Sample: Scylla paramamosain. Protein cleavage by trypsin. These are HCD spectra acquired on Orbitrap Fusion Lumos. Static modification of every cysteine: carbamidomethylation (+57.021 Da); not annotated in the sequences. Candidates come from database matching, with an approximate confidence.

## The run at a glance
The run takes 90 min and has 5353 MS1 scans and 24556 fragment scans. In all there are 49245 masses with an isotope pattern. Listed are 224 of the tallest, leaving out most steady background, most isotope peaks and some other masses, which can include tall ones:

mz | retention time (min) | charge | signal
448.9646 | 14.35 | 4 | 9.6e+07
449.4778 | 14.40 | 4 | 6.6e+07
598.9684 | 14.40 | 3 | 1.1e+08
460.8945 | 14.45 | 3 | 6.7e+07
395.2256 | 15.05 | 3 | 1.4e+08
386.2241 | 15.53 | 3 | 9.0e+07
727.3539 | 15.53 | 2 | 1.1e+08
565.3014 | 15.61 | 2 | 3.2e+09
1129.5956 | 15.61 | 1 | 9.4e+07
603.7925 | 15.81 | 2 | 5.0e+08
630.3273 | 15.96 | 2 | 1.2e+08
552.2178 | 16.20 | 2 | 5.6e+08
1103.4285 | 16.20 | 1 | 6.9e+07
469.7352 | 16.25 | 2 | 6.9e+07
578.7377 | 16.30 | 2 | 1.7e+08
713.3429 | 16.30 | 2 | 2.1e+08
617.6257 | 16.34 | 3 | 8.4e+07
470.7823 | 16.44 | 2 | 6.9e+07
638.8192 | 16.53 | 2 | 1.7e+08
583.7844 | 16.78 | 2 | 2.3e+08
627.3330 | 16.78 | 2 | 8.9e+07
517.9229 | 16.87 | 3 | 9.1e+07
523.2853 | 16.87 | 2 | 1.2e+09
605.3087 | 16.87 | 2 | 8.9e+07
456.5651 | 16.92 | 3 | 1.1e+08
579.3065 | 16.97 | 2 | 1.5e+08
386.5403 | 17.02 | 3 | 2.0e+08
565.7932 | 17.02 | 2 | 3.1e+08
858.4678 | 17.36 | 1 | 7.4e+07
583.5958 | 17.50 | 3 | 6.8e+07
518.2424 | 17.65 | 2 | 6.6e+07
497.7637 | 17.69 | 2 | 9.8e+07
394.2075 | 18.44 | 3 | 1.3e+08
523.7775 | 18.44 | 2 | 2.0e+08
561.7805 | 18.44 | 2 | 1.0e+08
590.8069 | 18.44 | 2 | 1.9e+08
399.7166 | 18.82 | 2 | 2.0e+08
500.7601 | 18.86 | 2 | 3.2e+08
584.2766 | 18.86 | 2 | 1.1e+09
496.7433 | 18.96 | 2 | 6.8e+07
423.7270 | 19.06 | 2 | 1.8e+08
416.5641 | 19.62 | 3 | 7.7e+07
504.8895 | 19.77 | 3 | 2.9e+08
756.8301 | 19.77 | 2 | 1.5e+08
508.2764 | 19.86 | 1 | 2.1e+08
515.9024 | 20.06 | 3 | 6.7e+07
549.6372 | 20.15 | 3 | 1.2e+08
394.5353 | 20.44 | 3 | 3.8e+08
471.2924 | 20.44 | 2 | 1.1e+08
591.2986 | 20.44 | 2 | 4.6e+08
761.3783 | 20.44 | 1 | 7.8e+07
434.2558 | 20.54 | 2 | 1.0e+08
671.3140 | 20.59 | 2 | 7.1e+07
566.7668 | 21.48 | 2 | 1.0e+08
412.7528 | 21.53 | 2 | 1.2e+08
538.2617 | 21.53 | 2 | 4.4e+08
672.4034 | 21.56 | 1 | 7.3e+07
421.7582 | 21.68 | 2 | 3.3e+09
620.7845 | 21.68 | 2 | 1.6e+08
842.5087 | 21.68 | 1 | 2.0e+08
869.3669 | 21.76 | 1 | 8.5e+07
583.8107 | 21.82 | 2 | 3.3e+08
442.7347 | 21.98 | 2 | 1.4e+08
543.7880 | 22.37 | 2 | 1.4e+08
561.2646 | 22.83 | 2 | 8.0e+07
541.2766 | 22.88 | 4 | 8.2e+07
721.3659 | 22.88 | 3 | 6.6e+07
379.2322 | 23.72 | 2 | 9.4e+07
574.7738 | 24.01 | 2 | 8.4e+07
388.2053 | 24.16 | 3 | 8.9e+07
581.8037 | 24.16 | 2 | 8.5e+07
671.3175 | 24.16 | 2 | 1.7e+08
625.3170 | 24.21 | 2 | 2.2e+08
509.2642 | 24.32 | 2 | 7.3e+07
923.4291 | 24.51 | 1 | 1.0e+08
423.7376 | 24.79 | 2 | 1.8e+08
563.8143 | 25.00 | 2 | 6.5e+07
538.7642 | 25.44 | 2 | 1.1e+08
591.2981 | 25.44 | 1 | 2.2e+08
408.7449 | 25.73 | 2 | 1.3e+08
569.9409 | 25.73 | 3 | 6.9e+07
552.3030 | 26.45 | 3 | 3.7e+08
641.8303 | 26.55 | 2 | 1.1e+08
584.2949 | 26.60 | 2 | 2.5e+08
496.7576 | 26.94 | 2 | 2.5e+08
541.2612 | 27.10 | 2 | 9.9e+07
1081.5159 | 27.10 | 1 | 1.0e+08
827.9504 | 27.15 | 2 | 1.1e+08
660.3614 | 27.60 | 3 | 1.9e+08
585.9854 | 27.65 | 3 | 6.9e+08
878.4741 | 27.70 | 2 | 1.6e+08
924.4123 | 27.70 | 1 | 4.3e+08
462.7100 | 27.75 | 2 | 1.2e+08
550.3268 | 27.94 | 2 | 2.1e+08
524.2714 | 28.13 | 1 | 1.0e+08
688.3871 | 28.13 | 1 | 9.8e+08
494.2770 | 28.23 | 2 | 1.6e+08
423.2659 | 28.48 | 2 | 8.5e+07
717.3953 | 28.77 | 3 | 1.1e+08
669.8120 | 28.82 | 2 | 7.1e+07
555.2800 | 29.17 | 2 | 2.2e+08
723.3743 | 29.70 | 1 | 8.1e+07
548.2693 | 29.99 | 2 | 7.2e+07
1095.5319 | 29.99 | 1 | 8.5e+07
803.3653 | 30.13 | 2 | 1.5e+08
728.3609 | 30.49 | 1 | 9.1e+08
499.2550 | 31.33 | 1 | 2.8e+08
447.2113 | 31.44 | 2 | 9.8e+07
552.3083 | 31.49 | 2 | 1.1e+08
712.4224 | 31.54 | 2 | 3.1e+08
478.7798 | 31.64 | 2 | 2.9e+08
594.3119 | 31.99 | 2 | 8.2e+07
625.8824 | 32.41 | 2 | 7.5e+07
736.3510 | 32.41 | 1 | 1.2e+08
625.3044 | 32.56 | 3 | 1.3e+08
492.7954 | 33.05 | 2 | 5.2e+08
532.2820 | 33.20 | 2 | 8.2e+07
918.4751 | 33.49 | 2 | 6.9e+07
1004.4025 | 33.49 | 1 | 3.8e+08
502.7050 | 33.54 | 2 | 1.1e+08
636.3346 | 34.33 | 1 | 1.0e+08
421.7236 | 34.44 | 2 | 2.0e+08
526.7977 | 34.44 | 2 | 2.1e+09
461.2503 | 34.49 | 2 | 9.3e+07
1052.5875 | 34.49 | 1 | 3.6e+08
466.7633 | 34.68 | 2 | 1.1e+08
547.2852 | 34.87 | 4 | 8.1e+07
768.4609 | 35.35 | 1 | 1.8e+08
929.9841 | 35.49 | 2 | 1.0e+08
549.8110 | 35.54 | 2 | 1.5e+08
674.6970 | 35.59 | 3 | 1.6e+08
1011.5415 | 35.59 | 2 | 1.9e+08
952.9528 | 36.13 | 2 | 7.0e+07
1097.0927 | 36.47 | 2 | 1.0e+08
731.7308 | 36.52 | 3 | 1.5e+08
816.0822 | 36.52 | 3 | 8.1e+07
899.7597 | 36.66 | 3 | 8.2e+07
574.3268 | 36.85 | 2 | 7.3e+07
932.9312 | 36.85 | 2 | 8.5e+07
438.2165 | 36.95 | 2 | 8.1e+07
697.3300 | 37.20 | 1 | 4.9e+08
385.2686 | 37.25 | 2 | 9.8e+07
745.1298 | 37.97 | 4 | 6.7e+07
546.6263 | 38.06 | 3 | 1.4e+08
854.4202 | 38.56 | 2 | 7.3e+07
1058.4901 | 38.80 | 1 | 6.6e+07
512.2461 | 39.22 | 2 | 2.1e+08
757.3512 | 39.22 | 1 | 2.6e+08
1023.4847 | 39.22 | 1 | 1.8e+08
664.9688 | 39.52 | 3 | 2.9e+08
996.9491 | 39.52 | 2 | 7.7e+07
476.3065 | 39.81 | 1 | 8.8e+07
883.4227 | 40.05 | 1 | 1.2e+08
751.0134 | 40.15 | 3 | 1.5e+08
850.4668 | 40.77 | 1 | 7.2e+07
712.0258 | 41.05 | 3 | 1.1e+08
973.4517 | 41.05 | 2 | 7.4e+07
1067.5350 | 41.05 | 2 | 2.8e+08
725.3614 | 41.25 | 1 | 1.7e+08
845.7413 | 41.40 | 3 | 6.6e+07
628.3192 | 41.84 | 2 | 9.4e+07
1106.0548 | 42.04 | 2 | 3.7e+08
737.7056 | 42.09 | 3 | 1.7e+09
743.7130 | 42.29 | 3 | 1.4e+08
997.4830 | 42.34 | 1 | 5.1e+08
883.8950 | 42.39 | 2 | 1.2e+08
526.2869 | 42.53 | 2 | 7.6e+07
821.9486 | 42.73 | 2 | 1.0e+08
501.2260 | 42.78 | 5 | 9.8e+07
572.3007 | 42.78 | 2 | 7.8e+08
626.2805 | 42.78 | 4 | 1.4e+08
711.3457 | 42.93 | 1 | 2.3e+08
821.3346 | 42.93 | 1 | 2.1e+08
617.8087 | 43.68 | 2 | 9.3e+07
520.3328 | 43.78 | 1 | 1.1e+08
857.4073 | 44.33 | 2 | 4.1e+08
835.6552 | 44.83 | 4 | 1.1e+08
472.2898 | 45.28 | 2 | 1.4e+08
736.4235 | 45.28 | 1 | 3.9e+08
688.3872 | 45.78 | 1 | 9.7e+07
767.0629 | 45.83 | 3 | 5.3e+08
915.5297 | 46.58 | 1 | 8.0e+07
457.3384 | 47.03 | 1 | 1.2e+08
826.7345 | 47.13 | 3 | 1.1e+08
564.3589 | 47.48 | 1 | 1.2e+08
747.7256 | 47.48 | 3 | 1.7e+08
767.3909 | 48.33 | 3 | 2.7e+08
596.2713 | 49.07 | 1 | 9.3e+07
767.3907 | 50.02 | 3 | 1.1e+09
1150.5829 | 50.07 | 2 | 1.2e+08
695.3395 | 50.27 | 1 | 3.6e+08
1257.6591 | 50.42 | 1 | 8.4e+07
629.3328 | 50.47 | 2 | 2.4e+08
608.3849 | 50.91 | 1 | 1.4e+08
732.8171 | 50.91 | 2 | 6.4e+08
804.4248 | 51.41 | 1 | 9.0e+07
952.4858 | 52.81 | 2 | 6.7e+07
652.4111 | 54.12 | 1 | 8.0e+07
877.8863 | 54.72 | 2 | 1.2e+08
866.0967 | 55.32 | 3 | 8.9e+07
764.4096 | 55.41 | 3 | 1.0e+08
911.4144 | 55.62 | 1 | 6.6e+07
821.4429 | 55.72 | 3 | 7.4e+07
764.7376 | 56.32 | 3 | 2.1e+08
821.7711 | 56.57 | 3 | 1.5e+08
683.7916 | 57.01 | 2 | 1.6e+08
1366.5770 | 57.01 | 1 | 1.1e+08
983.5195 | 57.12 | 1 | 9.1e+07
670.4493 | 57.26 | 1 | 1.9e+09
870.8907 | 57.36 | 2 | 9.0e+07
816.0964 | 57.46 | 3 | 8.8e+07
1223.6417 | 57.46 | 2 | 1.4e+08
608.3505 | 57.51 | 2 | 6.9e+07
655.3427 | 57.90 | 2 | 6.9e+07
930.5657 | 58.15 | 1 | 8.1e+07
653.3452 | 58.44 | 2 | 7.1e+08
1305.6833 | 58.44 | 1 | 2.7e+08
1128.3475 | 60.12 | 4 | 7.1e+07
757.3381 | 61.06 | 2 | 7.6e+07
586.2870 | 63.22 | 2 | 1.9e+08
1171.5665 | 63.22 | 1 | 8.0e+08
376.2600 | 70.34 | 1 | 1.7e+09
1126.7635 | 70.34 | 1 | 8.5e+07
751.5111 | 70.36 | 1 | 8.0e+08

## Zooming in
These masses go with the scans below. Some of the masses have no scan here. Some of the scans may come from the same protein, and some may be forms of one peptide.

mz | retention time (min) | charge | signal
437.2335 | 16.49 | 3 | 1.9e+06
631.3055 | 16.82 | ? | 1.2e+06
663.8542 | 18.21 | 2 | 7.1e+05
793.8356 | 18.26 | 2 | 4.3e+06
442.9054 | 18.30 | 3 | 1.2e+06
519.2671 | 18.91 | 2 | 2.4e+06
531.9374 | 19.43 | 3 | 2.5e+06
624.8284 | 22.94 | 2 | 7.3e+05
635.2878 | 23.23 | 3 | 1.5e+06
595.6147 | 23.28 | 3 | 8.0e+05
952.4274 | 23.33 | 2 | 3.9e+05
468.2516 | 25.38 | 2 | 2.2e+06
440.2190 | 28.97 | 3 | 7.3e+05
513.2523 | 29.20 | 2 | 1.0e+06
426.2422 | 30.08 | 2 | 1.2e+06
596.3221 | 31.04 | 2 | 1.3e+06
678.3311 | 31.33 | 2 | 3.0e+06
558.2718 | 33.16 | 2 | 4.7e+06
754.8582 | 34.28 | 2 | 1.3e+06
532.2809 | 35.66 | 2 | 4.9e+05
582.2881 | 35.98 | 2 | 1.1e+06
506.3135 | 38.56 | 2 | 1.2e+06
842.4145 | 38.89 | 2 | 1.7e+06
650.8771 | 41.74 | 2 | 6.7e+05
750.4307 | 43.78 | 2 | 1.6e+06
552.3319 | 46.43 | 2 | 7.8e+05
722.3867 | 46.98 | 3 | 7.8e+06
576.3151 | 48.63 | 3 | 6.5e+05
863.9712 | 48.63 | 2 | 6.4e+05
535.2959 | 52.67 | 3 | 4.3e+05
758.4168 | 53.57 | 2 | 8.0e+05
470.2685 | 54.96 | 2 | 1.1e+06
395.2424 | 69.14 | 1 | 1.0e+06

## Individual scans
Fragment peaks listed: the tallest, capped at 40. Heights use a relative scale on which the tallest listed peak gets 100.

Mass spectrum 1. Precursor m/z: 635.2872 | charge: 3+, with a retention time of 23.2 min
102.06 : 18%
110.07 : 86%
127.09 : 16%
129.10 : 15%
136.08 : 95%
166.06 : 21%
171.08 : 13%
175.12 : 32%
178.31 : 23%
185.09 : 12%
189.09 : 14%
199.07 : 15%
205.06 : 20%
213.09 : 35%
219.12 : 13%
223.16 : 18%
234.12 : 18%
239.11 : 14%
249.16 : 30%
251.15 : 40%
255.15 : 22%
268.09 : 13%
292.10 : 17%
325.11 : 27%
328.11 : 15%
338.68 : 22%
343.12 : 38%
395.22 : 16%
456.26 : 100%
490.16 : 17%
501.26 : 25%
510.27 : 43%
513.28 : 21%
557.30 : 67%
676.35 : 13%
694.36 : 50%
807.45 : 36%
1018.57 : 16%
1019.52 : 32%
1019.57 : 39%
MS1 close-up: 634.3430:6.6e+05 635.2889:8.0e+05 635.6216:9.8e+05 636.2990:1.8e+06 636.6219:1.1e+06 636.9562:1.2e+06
Sequence: ESSGM[Oxidation]VYDPDLHTPSPR - probable, 90%
Peak labels: 102.06 [a_1] | 110.07 [imm. H] | 136.08 [imm. Y] | 175.12 [y_1] | 185.09 [internal PS] | 189.09 [a_2] | 199.07 [b_2-H2O] | 205.06 [internal GM[Oxidation]] | 213.09 [internal DP] | 223.16 [internal LH-CO] | 239.11 [internal HT] | 251.15 [internal LH] | 255.15 [y_2-NH3] | 292.10 [internal SGM[Oxidation]] | 328.11 [internal DPD] | 338.68 [y_6-H2O^2] | 343.12 [b_4-H2O] | 395.22 [y_7-H2O^2] | 456.26 [y_4] | 490.16 [b_5-H2O] | 501.26 [y_9-H2O^2] | 510.27 [y_9^2] | 557.30 [y_5] | 676.35 [y_6-H2O] | 694.36 [y_6] | 807.45 [y_7] | 1019.52 [y_9]

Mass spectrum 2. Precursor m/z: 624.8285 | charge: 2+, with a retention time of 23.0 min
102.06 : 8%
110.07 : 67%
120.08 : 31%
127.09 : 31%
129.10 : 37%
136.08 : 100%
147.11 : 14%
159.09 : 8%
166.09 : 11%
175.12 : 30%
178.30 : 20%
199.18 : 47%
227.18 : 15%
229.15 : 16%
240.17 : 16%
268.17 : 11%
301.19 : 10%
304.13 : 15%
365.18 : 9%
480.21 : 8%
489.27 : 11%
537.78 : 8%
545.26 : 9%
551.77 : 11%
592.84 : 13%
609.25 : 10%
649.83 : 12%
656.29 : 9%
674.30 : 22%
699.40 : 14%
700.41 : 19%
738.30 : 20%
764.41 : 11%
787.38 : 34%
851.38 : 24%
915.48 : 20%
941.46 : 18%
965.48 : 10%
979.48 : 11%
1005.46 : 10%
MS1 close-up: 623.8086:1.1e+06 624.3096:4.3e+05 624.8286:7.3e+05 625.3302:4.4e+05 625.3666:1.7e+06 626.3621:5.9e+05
Sequence: IIK[Carbamyl]LEEDM[Oxidation]AK - probable, 85%
Peak labels: 102.06 [imm. E] | 129.10 [y_1-H2O] | 147.11 [y_1] | 199.18 [a_2] | 227.18 [b_2] | 301.19 [y_3-CH4SO] | 365.18 [y_3] | 480.21 [y_4] | 545.26 [y_5-CH4SO] | 551.77 [b_9^2] | 609.25 [y_5] | 674.30 [y_6-CH4SO] | 738.30 [y_6] | 787.38 [y_7-CH4SO] | 851.38 [y_7] | 1005.46 [y_8-NH3]

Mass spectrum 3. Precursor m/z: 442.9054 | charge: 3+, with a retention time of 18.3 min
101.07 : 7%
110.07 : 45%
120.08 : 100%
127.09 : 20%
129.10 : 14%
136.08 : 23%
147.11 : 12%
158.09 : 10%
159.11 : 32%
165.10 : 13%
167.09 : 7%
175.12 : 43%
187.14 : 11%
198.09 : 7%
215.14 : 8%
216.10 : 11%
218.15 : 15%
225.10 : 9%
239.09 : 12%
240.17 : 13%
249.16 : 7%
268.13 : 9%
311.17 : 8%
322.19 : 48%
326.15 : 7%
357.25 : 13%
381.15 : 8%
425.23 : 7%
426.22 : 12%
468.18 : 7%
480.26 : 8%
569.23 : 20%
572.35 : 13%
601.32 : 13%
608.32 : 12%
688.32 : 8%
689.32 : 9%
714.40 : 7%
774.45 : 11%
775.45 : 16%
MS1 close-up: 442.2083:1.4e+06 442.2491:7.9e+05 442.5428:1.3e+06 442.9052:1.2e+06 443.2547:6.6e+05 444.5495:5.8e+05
Sequence: TSHQDVLNTIAK - probable, 90%
Peak labels: 101.07 [imm. Q] | 110.07 [imm. H] | 129.10 [y_1-H2O] | 147.11 [y_1] | 218.15 [y_2] | 326.15 [b_3] | 569.23 [b_5]

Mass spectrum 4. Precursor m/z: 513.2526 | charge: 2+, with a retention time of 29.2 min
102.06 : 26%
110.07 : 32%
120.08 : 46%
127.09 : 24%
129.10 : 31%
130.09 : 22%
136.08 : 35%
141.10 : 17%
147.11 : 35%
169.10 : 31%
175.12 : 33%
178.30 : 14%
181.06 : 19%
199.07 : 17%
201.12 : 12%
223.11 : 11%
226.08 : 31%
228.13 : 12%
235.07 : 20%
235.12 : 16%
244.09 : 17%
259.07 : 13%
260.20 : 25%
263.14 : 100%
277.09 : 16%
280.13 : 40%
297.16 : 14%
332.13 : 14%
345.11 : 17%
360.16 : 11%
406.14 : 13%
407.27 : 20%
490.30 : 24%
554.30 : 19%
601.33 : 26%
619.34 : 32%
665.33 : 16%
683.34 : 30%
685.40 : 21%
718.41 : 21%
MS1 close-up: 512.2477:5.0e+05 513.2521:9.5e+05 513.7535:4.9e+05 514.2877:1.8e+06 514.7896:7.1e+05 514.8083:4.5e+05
Sequence: ENVEM[Oxidation]FLK - confident, 99%
Peak labels: 102.06 [a_1] | 120.08 [imm. F] | 129.10 [y_1-H2O] | 130.09 [y_1-NH3] | 147.11 [y_1] | 226.08 [b_2-H2O] | 244.09 [b_2] | 260.20 [y_2] | 407.27 [y_3] | 490.30 [y_4-CH4SO] | 554.30 [y_4] | 619.34 [y_5-CH4SO] | 665.33 [y_5-H2O] | 683.34 [y_5] | 718.41 [y_6-CH4SO]

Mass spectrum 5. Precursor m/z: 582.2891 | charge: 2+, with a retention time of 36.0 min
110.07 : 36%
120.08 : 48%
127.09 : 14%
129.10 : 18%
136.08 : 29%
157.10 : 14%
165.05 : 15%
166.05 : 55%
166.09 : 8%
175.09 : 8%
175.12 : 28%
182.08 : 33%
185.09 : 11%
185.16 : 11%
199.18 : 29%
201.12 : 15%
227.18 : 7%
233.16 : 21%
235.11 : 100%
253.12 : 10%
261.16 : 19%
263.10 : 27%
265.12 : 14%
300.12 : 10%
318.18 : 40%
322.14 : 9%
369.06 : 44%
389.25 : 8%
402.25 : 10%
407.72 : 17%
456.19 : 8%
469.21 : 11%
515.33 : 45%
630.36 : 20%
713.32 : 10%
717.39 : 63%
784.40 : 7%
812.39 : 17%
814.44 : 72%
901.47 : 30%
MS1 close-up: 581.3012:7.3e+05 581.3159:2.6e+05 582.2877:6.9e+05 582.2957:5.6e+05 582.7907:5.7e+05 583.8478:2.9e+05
Sequence: DFSPSDLQVR - confident, 99%
Peak labels: 120.08 [imm. F] | 157.10 [internal SP-CO] | 175.12 [y_1] | 185.09 [internal SP] | 235.11 [a_2] | 263.10 [b_2] | 300.12 [internal PSD] | 322.14 [a_3] | 402.25 [y_3] | 407.72 [y_7^2] | 515.33 [y_4] | 630.36 [y_5] | 717.39 [y_6] | 814.44 [y_7] | 901.47 [y_8]

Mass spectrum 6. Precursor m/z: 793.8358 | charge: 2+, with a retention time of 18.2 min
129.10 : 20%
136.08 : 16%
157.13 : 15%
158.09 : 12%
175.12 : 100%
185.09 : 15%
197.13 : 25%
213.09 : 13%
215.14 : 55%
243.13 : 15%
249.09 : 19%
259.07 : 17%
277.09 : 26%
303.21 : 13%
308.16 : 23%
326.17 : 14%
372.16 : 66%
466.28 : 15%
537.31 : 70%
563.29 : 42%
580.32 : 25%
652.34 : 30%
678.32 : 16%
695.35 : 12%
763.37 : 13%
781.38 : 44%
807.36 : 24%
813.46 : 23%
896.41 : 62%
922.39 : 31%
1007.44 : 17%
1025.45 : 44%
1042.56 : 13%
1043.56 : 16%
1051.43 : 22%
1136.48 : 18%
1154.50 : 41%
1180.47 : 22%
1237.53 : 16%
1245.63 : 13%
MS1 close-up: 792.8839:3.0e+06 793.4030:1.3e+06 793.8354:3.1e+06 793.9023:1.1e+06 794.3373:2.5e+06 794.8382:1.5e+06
Sequence: unknown

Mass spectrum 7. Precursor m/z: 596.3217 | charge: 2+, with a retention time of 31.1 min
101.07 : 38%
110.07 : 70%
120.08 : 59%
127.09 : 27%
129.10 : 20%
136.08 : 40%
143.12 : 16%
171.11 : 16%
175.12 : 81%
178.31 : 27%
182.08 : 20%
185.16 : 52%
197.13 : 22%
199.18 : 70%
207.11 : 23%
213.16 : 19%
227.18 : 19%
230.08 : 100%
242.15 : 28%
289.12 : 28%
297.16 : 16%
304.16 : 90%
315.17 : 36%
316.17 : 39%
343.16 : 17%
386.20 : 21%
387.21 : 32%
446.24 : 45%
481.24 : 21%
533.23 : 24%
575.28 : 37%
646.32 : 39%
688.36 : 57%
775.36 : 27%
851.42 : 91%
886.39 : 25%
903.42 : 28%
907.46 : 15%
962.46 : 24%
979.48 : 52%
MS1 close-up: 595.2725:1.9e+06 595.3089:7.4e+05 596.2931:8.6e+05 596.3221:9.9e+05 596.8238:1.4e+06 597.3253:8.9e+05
Sequence: VLQYLEAAER - confident, 99%
Peak labels: 101.07 [imm. Q] | 136.08 [imm. Y] | 175.12 [y_1] | 185.16 [a_2] | 213.16 [b_2] | 242.15 [internal LQ] | 304.16 [y_2] | 446.24 [y_4] | 481.24 [y_8-H2O^2] | 575.28 [y_5] | 688.36 [y_6] | 851.42 [y_7] | 962.46 [y_8-NH3] | 979.48 [y_8]

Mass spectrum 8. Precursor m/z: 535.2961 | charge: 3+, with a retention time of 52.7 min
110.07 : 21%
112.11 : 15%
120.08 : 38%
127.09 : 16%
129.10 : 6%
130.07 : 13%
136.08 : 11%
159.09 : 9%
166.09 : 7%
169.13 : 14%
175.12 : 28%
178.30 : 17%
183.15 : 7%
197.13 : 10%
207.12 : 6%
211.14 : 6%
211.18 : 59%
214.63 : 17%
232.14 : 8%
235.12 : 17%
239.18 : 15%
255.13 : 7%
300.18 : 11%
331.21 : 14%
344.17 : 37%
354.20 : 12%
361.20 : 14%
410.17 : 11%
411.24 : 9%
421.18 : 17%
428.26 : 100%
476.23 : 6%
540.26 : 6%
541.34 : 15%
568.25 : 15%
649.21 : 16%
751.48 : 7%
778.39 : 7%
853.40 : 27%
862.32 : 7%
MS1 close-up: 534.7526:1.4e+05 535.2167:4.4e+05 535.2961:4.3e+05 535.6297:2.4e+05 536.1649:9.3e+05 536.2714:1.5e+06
Sequence: VWPHADFPLIPVGR - probable, 90%
Peak labels: 110.07 [imm. H] | 120.08 [imm. F] | 159.09 [imm. W] | 169.13 [internal PV-CO] | 175.12 [y_1] | 183.15 [internal PL-CO] | 197.13 [internal PV] | 207.12 [internal PH-CO] | 211.14 [internal PL] | 214.63 [y_4^2] | 232.14 [y_2] | 235.12 [internal PH] | 331.21 [y_3] | 411.24 [y_4-NH3] | 421.18 [internal PHAD] | 428.26 [y_4] | 541.34 [y_5] | 568.25 [internal PHADF] | 751.48 [y_7] | 853.40 [b_7]

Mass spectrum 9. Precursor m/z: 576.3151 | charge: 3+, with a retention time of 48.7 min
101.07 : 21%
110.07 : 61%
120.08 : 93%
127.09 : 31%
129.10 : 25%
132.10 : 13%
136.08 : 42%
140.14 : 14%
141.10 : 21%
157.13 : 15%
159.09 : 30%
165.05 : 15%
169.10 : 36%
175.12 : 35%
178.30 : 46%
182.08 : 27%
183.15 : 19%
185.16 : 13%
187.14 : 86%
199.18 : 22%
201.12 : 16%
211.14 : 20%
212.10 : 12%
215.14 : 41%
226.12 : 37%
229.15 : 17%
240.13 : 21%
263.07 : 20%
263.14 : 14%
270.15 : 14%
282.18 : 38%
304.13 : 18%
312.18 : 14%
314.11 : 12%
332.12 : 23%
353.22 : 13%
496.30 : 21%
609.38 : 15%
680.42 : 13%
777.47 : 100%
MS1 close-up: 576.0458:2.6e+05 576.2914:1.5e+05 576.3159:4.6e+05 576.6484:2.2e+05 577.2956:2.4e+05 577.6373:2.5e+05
Sequence: TLLVDM[Oxidation]NFPAIAIHR - confident, 99%
Peak labels: 110.07 [imm. H] | 120.08 [imm. F] | 141.10 [internal PA-CO] | 169.10 [internal PA] | 175.12 [y_1] | 187.14 [a_2] | 215.14 [b_2] | 263.07 [internal DM[Oxidation]] | 282.18 [internal PAI] | 312.18 [y_2] | 353.22 [internal PAIA] | 496.30 [y_4] | 609.38 [y_5] | 680.42 [y_6] | 777.47 [y_7]

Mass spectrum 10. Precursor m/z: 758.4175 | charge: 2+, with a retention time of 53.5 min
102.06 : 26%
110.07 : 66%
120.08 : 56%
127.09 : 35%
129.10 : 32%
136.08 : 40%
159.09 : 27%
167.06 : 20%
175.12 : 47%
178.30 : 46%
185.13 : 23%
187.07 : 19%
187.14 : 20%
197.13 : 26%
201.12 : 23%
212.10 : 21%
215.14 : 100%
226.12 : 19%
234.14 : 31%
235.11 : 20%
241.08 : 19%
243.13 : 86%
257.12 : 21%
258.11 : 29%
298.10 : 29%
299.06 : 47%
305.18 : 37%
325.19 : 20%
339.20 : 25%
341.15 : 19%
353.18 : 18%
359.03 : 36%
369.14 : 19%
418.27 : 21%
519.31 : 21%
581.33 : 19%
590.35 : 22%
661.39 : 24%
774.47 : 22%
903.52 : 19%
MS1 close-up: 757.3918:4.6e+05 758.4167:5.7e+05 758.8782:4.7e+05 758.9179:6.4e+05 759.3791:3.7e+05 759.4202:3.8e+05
Sequence: LEEGALELAATIASK - confident, 99%
Peak labels: 102.06 [imm. E] | 129.10 [y_1-H2O] | 215.14 [a_2] | 234.14 [y_2] | 243.13 [b_2] | 258.11 [internal EGA] | 305.18 [y_3] | 418.27 [y_4] | 519.31 [y_5] | 590.35 [y_6] | 661.39 [y_7] | 774.47 [y_8] | 903.52 [y_9]

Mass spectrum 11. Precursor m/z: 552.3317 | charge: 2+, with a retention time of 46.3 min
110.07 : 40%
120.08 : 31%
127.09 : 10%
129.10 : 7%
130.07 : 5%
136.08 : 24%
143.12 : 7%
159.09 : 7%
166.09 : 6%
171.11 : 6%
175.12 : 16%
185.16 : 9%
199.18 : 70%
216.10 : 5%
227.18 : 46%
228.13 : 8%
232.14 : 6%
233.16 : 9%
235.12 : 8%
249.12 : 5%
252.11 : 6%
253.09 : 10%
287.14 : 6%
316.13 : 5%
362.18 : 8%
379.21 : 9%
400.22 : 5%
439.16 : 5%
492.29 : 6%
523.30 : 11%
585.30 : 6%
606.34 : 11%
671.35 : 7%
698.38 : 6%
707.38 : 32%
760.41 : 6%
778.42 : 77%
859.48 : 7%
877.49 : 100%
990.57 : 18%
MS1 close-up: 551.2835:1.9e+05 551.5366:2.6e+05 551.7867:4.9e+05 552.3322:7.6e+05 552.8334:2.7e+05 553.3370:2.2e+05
Sequence: ILVATNLFGR - confident, 99%
Peak labels: 120.08 [imm. F] | 143.12 [internal VA-CO] | 171.11 [internal VA] | 175.12 [y_1] | 199.18 [a_2] | 216.10 [internal TN] | 227.18 [b_2] | 228.13 [internal NL] | 232.14 [y_2] | 287.14 [internal ATN] | 362.18 [y_3-NH3] | 379.21 [y_3] | 400.22 [internal ATNL] | 492.29 [y_4] | 606.34 [y_5] | 707.38 [y_6] | 760.41 [y_7-H2O] | 778.42 [y_7] | 859.48 [y_8-H2O] | 877.49 [y_8] | 990.57 [y_9]

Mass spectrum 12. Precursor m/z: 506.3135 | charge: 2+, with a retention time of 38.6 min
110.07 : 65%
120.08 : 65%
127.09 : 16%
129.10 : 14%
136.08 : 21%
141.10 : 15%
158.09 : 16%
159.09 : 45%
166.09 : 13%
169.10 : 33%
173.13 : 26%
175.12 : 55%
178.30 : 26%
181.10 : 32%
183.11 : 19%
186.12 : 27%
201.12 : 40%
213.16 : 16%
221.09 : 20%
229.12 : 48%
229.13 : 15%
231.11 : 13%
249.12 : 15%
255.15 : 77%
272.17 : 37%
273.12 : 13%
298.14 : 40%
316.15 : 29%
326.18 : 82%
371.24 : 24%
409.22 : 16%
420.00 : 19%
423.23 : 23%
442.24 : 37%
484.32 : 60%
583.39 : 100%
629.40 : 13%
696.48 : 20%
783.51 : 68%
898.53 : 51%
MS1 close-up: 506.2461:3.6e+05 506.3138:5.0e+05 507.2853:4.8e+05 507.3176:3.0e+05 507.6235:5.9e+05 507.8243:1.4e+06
Sequence: IDSIVLVPR - confident, 99%
Peak labels: 158.09 [y_1-NH3] | 175.12 [y_1] | 201.12 [a_2] | 213.16 [internal IV] | 229.12 [b_2] | 255.15 [y_2-NH3] | 272.17 [y_2] | 298.14 [b_3-H2O] | 316.15 [b_3] | 371.24 [y_3] | 484.32 [y_4] | 583.39 [y_5] | 696.48 [y_6] | 783.51 [y_7] | 898.53 [y_8]

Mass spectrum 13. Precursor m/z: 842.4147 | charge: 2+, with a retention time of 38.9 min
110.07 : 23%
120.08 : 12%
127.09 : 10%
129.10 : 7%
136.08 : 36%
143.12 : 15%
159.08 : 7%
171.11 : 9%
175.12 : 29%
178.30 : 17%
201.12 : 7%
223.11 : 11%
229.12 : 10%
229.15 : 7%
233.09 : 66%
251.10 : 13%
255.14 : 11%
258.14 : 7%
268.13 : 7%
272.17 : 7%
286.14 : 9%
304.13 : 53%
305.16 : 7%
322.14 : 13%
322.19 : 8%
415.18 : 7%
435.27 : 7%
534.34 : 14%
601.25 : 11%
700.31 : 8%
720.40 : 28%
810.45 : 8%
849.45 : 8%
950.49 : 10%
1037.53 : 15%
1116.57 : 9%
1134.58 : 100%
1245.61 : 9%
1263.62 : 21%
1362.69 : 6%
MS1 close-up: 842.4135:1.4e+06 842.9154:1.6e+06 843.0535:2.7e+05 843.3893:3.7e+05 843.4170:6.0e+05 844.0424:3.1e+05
Sequence: YSAVEPSTEGEVIFR - confident, 99%
Peak labels: 120.08 [imm. F] | 136.08 [imm. Y] | 143.12 [internal AV-CO] | 159.08 [internal SA] | 171.11 [internal AV] | 175.12 [y_1] | 201.12 [internal VE-CO] | 223.11 [a_2] | 229.12 [internal VE] | 233.09 [b_2-H2O] | 251.10 [b_2] | 258.14 [internal SAV] | 268.13 [internal PST-H2O] | 286.14 [internal PST] | 304.13 [b_3-H2O] | 305.16 [y_2-NH3] | 322.14 [b_3] | 322.19 [y_2] | 415.18 [internal EPST] | 435.27 [y_3] | 534.34 [y_4] | 601.25 [internal PSTEGE] | 720.40 [y_6] | 849.45 [y_7] | 950.49 [y_8] | 1037.53 [y_9] | 1116.57 [y_10-H2O] | 1134.58 [y_10] | 1245.61 [y_11-H2O] | 1263.62 [y_11] | 1362.69 [y_12]

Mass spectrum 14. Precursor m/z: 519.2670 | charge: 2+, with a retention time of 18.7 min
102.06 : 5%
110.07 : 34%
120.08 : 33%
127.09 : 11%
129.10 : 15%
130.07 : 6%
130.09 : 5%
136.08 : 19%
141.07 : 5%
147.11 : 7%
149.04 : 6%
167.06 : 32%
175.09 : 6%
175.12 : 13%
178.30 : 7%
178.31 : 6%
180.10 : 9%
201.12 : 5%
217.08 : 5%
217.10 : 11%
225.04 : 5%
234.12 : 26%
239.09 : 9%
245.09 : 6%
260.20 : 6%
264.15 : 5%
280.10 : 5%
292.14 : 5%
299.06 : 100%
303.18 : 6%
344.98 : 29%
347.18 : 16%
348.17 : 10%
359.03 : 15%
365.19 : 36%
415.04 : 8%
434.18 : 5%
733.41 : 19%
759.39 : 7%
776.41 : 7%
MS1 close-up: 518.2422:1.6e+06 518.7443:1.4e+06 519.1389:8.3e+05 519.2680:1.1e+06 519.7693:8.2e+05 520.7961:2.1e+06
Sequence: NFSEEK[Carbamyl]LK - unlikely, 35%
Peak labels: 102.06 [imm. E] | 120.08 [imm. F] | 129.10 [y_1-H2O] | 130.09 [y_1-NH3] | 147.11 [y_1] | 234.12 [a_2] | 245.09 [b_2-NH3] | 260.20 [y_2] | 759.39 [y_6-NH3] | 776.41 [y_6]

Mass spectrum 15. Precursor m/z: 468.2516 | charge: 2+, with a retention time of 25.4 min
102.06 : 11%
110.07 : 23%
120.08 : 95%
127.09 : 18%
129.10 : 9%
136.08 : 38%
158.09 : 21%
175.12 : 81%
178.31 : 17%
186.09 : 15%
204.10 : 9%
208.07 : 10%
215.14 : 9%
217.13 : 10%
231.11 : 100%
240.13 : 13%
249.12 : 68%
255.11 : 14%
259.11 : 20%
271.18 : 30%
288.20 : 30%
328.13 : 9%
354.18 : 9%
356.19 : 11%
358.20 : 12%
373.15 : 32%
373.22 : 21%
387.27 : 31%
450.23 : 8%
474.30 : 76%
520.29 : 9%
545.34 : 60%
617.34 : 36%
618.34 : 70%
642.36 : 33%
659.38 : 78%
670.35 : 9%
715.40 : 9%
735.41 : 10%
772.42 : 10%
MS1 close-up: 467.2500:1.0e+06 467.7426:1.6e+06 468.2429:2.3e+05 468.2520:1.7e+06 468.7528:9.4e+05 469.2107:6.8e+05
Sequence: EFNASVLR - confident, 99%
Peak labels: 102.06 [a_1] | 120.08 [imm. F] | 158.09 [y_1-NH3] | 175.12 [y_1] | 249.12 [a_2] | 259.11 [b_2-H2O] | 271.18 [y_2-NH3] | 288.20 [y_2] | 373.15 [b_3-H2O] | 387.27 [y_3] | 474.30 [y_4] | 545.34 [y_5] | 642.36 [y_6-NH3] | 659.38 [y_6]

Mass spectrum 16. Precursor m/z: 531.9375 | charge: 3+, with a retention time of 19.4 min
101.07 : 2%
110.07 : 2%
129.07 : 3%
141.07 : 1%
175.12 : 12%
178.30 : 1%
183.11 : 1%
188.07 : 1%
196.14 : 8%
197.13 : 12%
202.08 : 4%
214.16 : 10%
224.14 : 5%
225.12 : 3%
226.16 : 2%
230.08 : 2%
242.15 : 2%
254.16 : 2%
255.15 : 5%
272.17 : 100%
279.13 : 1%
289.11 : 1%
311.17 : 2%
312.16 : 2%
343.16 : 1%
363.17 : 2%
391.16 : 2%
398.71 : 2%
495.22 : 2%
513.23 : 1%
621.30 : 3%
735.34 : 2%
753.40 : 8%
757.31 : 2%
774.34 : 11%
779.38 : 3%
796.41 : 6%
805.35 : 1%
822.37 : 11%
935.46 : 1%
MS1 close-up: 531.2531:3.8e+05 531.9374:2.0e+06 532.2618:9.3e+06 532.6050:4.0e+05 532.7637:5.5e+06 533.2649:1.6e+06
Sequence: GAVDGGIEVPHSEK[Carbamyl]R - possible, 40%
Peak labels: 101.07 [a_2] | 110.07 [imm. H] | 129.07 [b_2] | 175.12 [y_1] | 343.16 [b_4] | 398.71 [y_6^2] | 779.38 [y_6-NH3] | 796.41 [y_6]

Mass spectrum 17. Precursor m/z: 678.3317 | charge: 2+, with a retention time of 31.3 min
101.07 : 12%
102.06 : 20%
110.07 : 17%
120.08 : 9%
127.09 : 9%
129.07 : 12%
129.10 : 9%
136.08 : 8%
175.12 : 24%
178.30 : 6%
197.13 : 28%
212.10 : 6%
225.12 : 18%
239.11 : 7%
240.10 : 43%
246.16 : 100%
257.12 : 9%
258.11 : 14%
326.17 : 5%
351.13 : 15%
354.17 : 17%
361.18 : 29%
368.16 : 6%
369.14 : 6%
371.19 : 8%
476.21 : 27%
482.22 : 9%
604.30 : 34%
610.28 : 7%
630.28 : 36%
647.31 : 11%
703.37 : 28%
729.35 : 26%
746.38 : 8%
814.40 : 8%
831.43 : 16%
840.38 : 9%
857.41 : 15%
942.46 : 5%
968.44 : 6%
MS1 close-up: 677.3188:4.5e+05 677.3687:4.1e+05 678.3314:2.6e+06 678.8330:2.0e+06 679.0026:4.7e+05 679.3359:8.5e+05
Sequence: no peptide assigned

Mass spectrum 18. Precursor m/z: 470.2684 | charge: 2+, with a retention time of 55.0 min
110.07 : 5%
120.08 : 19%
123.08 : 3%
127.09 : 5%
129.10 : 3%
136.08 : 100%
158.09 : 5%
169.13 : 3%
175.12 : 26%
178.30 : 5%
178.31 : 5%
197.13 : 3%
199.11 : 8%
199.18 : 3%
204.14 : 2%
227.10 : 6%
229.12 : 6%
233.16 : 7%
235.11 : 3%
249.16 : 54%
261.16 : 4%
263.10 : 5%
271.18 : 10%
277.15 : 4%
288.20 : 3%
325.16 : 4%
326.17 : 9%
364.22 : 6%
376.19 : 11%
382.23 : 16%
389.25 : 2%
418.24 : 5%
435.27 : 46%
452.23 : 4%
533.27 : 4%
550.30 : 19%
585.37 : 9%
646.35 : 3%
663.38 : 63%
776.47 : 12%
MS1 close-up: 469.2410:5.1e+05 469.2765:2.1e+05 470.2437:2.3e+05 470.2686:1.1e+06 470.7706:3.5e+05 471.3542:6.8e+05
Sequence: YILDFLR - confident, 99%
Peak labels: 120.08 [imm. F] | 136.08 [imm. Y] | 158.09 [y_1-NH3] | 175.12 [y_1] | 229.12 [internal LD] | 233.16 [internal FL-CO] | 235.11 [internal DF-CO] | 249.16 [a_2] | 261.16 [internal FL] | 263.10 [internal DF] | 271.18 [y_2-NH3] | 277.15 [b_2] | 288.20 [y_2] | 376.19 [internal LDF] | 418.24 [y_3-NH3] | 435.27 [y_3] | 533.27 [y_4-NH3] | 550.30 [y_4] | 646.35 [y_5-NH3] | 663.38 [y_5] | 776.47 [y_6]

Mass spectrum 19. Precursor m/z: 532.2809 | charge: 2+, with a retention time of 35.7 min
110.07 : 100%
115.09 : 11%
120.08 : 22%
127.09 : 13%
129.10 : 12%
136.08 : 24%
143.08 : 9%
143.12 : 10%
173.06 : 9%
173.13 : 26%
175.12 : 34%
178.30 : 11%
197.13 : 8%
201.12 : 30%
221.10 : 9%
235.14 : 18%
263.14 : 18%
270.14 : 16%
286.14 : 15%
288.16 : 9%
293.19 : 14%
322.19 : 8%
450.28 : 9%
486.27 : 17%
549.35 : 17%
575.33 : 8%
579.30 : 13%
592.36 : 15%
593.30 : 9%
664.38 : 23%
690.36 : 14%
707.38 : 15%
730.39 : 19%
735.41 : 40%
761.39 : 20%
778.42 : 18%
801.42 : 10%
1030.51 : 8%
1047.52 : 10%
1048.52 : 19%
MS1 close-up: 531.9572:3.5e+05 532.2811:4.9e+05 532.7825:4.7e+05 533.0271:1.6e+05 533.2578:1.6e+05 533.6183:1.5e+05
Sequence: DGLADVK[Carbamyl]FR - possible, 50%
Peak labels: 120.08 [imm. F] | 173.06 [b_2] | 175.12 [y_1] | 286.14 [b_3] | 322.19 [y_2] | 575.33 [y_4-NH3] | 592.36 [y_4] | 690.36 [y_5-NH3] | 707.38 [y_5] | 761.39 [y_6-NH3] | 778.42 [y_6]

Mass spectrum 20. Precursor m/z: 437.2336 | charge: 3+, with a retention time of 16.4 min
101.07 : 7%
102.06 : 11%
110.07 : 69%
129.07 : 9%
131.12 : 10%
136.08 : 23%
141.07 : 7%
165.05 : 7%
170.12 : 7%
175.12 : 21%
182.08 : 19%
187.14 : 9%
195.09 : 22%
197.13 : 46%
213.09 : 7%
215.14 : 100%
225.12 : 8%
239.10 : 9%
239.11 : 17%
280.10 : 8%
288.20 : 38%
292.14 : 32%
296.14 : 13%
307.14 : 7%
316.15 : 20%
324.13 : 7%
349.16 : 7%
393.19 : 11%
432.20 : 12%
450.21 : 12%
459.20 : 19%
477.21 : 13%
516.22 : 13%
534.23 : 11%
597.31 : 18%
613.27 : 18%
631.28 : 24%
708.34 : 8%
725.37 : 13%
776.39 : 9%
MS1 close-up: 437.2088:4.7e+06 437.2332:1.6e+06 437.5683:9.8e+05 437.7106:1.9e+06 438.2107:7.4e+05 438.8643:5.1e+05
Sequence: LQETLQGHDLR - probable, 90%
Peak labels: 101.07 [imm. Q] | 102.06 [imm. E] | 110.07 [imm. H] | 175.12 [y_1] | 225.12 [b_2-NH3] | 288.20 [y_2] | 597.31 [y_5] | 708.34 [y_6-NH3] | 725.37 [y_6]

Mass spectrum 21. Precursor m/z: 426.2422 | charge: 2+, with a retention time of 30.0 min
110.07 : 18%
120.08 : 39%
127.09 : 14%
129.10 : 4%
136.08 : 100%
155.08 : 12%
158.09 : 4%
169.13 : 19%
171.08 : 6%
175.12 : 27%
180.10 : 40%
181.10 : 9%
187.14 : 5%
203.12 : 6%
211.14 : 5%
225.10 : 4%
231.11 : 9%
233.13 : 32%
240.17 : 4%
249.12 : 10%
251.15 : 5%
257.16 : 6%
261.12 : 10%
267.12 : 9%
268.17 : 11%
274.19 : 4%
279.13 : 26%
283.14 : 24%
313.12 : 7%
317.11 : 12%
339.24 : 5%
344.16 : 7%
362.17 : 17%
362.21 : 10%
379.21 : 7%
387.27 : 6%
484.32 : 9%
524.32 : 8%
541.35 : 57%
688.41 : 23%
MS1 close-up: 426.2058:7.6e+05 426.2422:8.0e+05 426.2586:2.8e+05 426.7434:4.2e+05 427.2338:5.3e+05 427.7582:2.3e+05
Sequence: YFGPLVR - confident, 99%
Peak labels: 120.08 [imm. F] | 127.09 [internal GP-CO] | 136.08 [imm. Y] | 155.08 [internal GP] | 158.09 [y_1-NH3] | 175.12 [y_1] | 211.14 [internal PL] | 257.16 [y_2-NH3] | 268.17 [internal GPL] | 274.19 [y_2] | 283.14 [a_2] | 387.27 [y_3] | 484.32 [y_4] | 524.32 [y_5-NH3] | 541.35 [y_5] | 688.41 [y_6]

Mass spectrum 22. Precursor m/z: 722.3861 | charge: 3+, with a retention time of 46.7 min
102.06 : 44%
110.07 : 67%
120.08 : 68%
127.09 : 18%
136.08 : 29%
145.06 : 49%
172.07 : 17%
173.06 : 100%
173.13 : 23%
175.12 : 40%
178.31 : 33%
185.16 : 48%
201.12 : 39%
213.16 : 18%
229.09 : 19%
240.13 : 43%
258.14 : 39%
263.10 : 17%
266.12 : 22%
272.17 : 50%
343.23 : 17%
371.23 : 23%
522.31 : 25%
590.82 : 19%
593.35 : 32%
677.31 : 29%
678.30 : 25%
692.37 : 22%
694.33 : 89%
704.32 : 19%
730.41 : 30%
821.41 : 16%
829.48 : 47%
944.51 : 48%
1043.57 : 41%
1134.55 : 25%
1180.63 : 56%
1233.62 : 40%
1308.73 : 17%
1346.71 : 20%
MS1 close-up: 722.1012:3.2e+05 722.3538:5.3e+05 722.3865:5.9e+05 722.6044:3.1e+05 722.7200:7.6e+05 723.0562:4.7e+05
Sequence: LVNNIAGHIVNAQEFLQER - probable, 90%
Peak labels: 102.06 [imm. E] | 110.07 [imm. H] | 120.08 [imm. F] | 175.12 [y_1] | 185.16 [a_2] | 213.16 [b_2] | 266.12 [internal AGH] | 692.37 [y_5] | 821.41 [y_6] | 1134.55 [y_9] | 1233.62 [y_10] | 1346.71 [y_11]

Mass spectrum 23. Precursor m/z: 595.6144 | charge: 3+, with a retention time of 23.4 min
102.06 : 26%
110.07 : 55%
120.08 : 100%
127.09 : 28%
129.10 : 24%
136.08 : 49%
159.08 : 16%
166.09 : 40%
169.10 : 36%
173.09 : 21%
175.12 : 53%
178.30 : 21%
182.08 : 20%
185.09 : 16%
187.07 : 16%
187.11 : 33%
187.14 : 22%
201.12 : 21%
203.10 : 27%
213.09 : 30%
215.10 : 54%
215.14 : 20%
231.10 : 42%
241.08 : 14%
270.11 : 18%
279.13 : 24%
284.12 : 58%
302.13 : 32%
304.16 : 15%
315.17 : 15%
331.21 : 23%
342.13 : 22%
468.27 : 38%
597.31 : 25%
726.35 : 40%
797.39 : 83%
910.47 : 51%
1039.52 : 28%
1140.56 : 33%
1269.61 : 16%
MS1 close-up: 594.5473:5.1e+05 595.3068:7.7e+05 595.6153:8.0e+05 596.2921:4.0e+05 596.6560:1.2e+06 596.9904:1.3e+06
Sequence: VDATEETELAEEHGVR - confident, 99%
Peak labels: 102.06 [imm. E] | 110.07 [imm. H] | 159.08 [internal DA-CO] | 173.09 [internal AT] | 175.12 [y_1] | 187.07 [internal DA] | 187.11 [a_2] | 203.10 [internal TE-CO] | 213.09 [internal TE-H2O] | 215.10 [b_2] | 231.10 [internal TE] | 284.12 [internal ATE-H2O] | 302.13 [internal ATE] | 331.21 [y_3] | 468.27 [y_4] | 597.31 [y_5] | 726.35 [y_6] | 797.39 [y_7] | 910.47 [y_8] | 1039.52 [y_9] | 1140.56 [y_10] | 1269.61 [y_11]

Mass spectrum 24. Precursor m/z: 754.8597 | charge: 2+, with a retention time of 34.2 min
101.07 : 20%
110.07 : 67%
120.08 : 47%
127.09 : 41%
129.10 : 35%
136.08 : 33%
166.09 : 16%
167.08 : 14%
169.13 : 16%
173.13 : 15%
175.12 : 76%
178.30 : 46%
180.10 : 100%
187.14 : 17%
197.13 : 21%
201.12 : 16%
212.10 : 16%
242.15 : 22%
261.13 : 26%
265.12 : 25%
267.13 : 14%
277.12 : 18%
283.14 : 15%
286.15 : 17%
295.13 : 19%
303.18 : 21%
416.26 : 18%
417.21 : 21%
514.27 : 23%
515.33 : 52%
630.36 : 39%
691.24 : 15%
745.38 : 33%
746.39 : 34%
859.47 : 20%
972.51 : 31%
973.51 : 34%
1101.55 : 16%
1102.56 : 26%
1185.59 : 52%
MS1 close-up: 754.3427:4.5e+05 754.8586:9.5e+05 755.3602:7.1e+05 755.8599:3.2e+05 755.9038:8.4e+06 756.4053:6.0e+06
Sequence: IM[Oxidation]M[Oxidation]ENIDDVLQR - confident, 99%
Peak labels: 101.07 [imm. Q] | 175.12 [y_1] | 197.13 [b_2-CH4SO] | 261.13 [b_2] | 286.15 [y_2-NH3] | 303.18 [y_2] | 416.26 [y_3] | 515.33 [y_4] | 630.36 [y_5] | 745.38 [y_6] | 972.51 [y_8] | 973.51 [y_8 iso1] | 1101.55 [y_9]

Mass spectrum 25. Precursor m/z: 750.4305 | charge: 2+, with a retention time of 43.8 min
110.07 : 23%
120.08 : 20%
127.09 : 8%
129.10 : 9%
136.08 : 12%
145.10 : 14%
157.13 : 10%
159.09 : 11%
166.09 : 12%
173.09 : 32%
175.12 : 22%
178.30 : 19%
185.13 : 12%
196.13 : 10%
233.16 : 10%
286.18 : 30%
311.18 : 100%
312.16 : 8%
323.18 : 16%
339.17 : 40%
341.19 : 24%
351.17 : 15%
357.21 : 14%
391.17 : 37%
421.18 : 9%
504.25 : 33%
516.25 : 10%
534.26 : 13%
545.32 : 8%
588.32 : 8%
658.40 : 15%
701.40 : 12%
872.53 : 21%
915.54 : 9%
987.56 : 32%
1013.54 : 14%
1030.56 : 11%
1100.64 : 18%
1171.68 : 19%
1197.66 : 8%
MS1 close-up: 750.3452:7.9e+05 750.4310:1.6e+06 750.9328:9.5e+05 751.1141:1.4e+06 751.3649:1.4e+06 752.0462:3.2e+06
Sequence: TAIAIDTIINQK[Carbamyl]R - likely, 80%
Peak labels: 145.10 [a_2] | 173.09 [b_2] | 175.12 [y_1] | 286.18 [b_3] | 357.21 [b_4] | 588.32 [y_4] | 701.40 [y_5] | 915.54 [y_7] | 1013.54 [y_8-NH3] | 1030.56 [y_8] | 1197.66 [y_10-NH3]

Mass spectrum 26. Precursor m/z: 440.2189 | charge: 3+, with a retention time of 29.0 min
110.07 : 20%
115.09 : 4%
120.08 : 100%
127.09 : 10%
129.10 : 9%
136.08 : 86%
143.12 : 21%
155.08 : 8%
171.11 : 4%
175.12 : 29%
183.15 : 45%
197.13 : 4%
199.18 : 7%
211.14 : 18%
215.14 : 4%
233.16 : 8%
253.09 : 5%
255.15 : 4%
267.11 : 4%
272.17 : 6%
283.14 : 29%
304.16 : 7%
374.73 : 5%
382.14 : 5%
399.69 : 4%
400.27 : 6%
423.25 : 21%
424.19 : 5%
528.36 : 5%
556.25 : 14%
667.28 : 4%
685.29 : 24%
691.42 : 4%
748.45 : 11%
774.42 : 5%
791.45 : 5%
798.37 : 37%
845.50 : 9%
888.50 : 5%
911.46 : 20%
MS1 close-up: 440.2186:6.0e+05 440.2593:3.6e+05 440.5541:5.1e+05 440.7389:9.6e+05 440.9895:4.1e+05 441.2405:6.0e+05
Sequence: FYPLLEDHER - confident, 99%
Peak labels: 110.07 [imm. H] | 120.08 [imm. F] | 136.08 [imm. Y] | 175.12 [y_1] | 183.15 [internal PL-CO] | 211.14 [internal PL] | 253.09 [internal DH] | 267.11 [internal HE] | 283.14 [a_2] | 304.16 [y_2] | 382.14 [internal EDH] | 399.69 [y_6^2] | 424.19 [y_3-NH3] | 556.25 [y_4] | 667.28 [y_5-H2O] | 685.29 [y_5] | 798.37 [y_6] | 911.46 [y_7]

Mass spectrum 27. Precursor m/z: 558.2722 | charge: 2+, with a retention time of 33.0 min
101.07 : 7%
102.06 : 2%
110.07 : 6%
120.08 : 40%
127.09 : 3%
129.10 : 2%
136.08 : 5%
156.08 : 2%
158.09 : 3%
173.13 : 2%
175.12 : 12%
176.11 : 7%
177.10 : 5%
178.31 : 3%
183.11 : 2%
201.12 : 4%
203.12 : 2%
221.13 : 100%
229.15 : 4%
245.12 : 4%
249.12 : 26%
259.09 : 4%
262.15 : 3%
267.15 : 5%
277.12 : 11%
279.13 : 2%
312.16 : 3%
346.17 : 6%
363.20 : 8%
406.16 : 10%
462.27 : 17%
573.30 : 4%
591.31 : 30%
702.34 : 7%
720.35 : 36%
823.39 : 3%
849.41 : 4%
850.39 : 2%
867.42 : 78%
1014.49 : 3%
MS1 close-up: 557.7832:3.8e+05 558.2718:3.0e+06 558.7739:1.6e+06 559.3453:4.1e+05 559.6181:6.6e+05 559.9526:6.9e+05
Sequence: TFFEEVTSR - confident, 99%
Peak labels: 102.06 [imm. E] | 120.08 [imm. F] | 158.09 [y_1-NH3] | 173.13 [internal VT-CO] | 175.12 [y_1] | 183.11 [internal VT-H2O] | 201.12 [internal VT] | 221.13 [a_2] | 245.12 [y_2-NH3] | 249.12 [b_2] | 259.09 [internal EE] | 262.15 [y_2] | 277.12 [internal FE] | 346.17 [y_3-NH3] | 363.20 [y_3] | 406.16 [internal FEE] | 462.27 [y_4] | 573.30 [y_5-H2O] | 591.31 [y_5] | 702.34 [y_6-H2O] | 720.35 [y_6] | 849.41 [y_7-H2O] | 850.39 [y_7-NH3] | 867.42 [y_7] | 1014.49 [y_8]

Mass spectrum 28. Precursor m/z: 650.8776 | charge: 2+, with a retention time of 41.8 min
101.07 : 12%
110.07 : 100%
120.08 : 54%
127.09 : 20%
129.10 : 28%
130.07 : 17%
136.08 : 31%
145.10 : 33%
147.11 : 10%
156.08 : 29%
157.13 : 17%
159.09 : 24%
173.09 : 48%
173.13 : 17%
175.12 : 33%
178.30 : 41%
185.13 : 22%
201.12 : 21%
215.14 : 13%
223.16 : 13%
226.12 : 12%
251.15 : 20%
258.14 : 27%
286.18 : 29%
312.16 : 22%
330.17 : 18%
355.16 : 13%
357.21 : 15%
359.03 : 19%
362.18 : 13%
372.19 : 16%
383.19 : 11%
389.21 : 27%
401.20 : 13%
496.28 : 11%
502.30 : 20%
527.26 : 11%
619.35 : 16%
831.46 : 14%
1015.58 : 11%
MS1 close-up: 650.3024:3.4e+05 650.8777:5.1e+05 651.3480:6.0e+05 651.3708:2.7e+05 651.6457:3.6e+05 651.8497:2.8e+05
Sequence: TAIAIDTIINQK - confident, 99%
Peak labels: 101.07 [imm. Q] | 129.10 [y_1-H2O] | 145.10 [a_2] | 147.11 [y_1] | 173.09 [b_2] | 258.14 [y_2-NH3] | 286.18 [b_3] | 312.16 [internal IDT-H2O] | 330.17 [internal IDT] | 357.21 [b_4] | 372.19 [y_3-NH3] | 389.21 [y_3] | 401.20 [internal AIDT] | 502.30 [y_4] | 831.46 [y_7] | 1015.58 [y_9]

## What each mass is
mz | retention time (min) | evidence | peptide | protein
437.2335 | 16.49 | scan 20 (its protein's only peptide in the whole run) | LQETLQGHDLR | Actin-related protein 2/3 complex subunit (A0AAW0UEP1) (rests on one peptide)
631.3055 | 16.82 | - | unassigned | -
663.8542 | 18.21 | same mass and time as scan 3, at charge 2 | TSHQDVLNTIAK | ATP synthase subunit alpha (A0AAW0SJ94)
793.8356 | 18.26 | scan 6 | unassigned | -
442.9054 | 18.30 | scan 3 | TSHQDVLNTIAK | ATP synthase subunit alpha (A0AAW0SJ94)
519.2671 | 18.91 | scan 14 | NFSEEK[Carbamyl]LK (only a guess) | Transgelin (A0AAW0USA0), if the peptide is right
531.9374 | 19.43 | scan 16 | GAVDGGIEVPHSEK[Carbamyl]R (only a guess) | Large ribosomal subunit protein uL18 (A0AAW0UGN9), if the peptide is right
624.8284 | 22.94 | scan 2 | IIK[Carbamyl]LEEDM[Oxidation]AK | Protein disulfide-isomerase (A0AAW0SPC2)
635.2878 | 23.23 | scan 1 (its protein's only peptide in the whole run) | ESSGM[Oxidation]VYDPDLHTPSPR | LEM domain-containing protein (A0AAW0UM31) (rests on one peptide)
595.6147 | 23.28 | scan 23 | VDATEETELAEEHGVR | Protein disulfide-isomerase (A0AAW0SPC2)
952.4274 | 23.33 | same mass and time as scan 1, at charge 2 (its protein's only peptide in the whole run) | ESSGM[Oxidation]VYDPDLHTPSPR | LEM domain-containing protein (A0AAW0UM31) (rests on one peptide)
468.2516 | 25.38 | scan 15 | EFNASVLR | Large ribosomal subunit protein uL18 (A0AAW0UGN9)
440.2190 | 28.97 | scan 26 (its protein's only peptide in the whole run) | FYPLLEDHER | 3-beta hydroxysteroid dehydrogenase/isomerase domain-containing protein (A0AAW0UWJ0) (rests on one peptide)
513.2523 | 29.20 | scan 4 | ENVEM[Oxidation]FLK | Transgelin (A0AAW0USA0)
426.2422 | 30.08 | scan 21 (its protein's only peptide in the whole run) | YFGPLVR | V-type proton ATPase subunit C (A0AAW0SPP5) (rests on one peptide)
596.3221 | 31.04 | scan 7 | VLQYLEAAER | Alpha-2-macroglobulin (A0AAW0TWQ8)
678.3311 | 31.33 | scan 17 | unassigned | -
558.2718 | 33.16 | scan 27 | TFFEEVTSR | beta-N-acetylhexosaminidase (A0AAW0SHX7)
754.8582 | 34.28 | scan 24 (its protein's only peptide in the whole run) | IM[Oxidation]M[Oxidation]ENIDDVLQR | Vesicle-trafficking protein SEC22b-B (A0AAW0UBY0) (rests on one peptide)
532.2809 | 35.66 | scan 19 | DGLADVK[Carbamyl]FR (only a guess) | Uncharacterized protein (A0AAW0UXI1), if the peptide is right
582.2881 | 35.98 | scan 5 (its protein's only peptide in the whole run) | DFSPSDLQVR | SHSP domain-containing protein (A0AAW0STC1) (rests on one peptide)
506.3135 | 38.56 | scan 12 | IDSIVLVPR | Laminin subunit beta-1 (A0AAW0UY27)
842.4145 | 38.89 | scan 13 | YSAVEPSTEGEVIFR | Laminin subunit beta-1 (A0AAW0UY27)
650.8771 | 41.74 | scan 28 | TAIAIDTIINQK | ATP synthase subunit alpha (A0AAW0SJ94)
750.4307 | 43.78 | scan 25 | TAIAIDTIINQK[Carbamyl]R (uncertain) | ATP synthase subunit alpha (A0AAW0SJ94), if the peptide is right
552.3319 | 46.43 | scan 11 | ILVATNLFGR | RNA helicase (A0AAW0SVN4)
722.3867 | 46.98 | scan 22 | LVNNIAGHIVNAQEFLQER | Catalase (D0EVW7)
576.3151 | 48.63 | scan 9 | TLLVDM[Oxidation]NFPAIAIHR | RNA helicase (A0AAW0SVN4)
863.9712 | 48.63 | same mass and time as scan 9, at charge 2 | TLLVDM[Oxidation]NFPAIAIHR | RNA helicase (A0AAW0SVN4)
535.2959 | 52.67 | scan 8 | VWPHADFPLIPVGR | Catalase (D0EVW7)
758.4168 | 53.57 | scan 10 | LEEGALELAATIASK | Delta(3,5)-Delta(2,4)-dienoyl-CoA isomerase, mitochondrial (A0AAW0SZT9)
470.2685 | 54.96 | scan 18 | YILDFLR | Uncharacterized protein (A0AAW0UXI1)
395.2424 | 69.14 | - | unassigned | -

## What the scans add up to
- Scans 2 and 23: 2 peptides of Protein disulfide-isomerase (O3P69_013689, A0AAW0SPC2). These scans cover residues 85-100 and 317-326 of its 526 residues.
- Scans 3 and 28: 2 peptides of ATP synthase subunit alpha (O3P69_017724, A0AAW0SJ94). These scans cover residues 216-227 and 514-525 of its 550 residues. Scan 25 may belong here too.
- Scans 8 and 22: 2 peptides of Catalase (O3P69_008712, D0EVW7). These scans cover residues 298-311 and 455-473 of its 517 residues.
- Scans 9 and 11: 2 peptides of RNA helicase (O3P69_019404, A0AAW0SVN4). These scans cover residues 305-319 and 340-349 of its 427 residues.
- Scans 12 and 13: 2 peptides of Laminin subunit beta-1 (O3P69_007682, A0AAW0UY27). These scans cover residues 531-545 and 1068-1076 of its 2149 residues.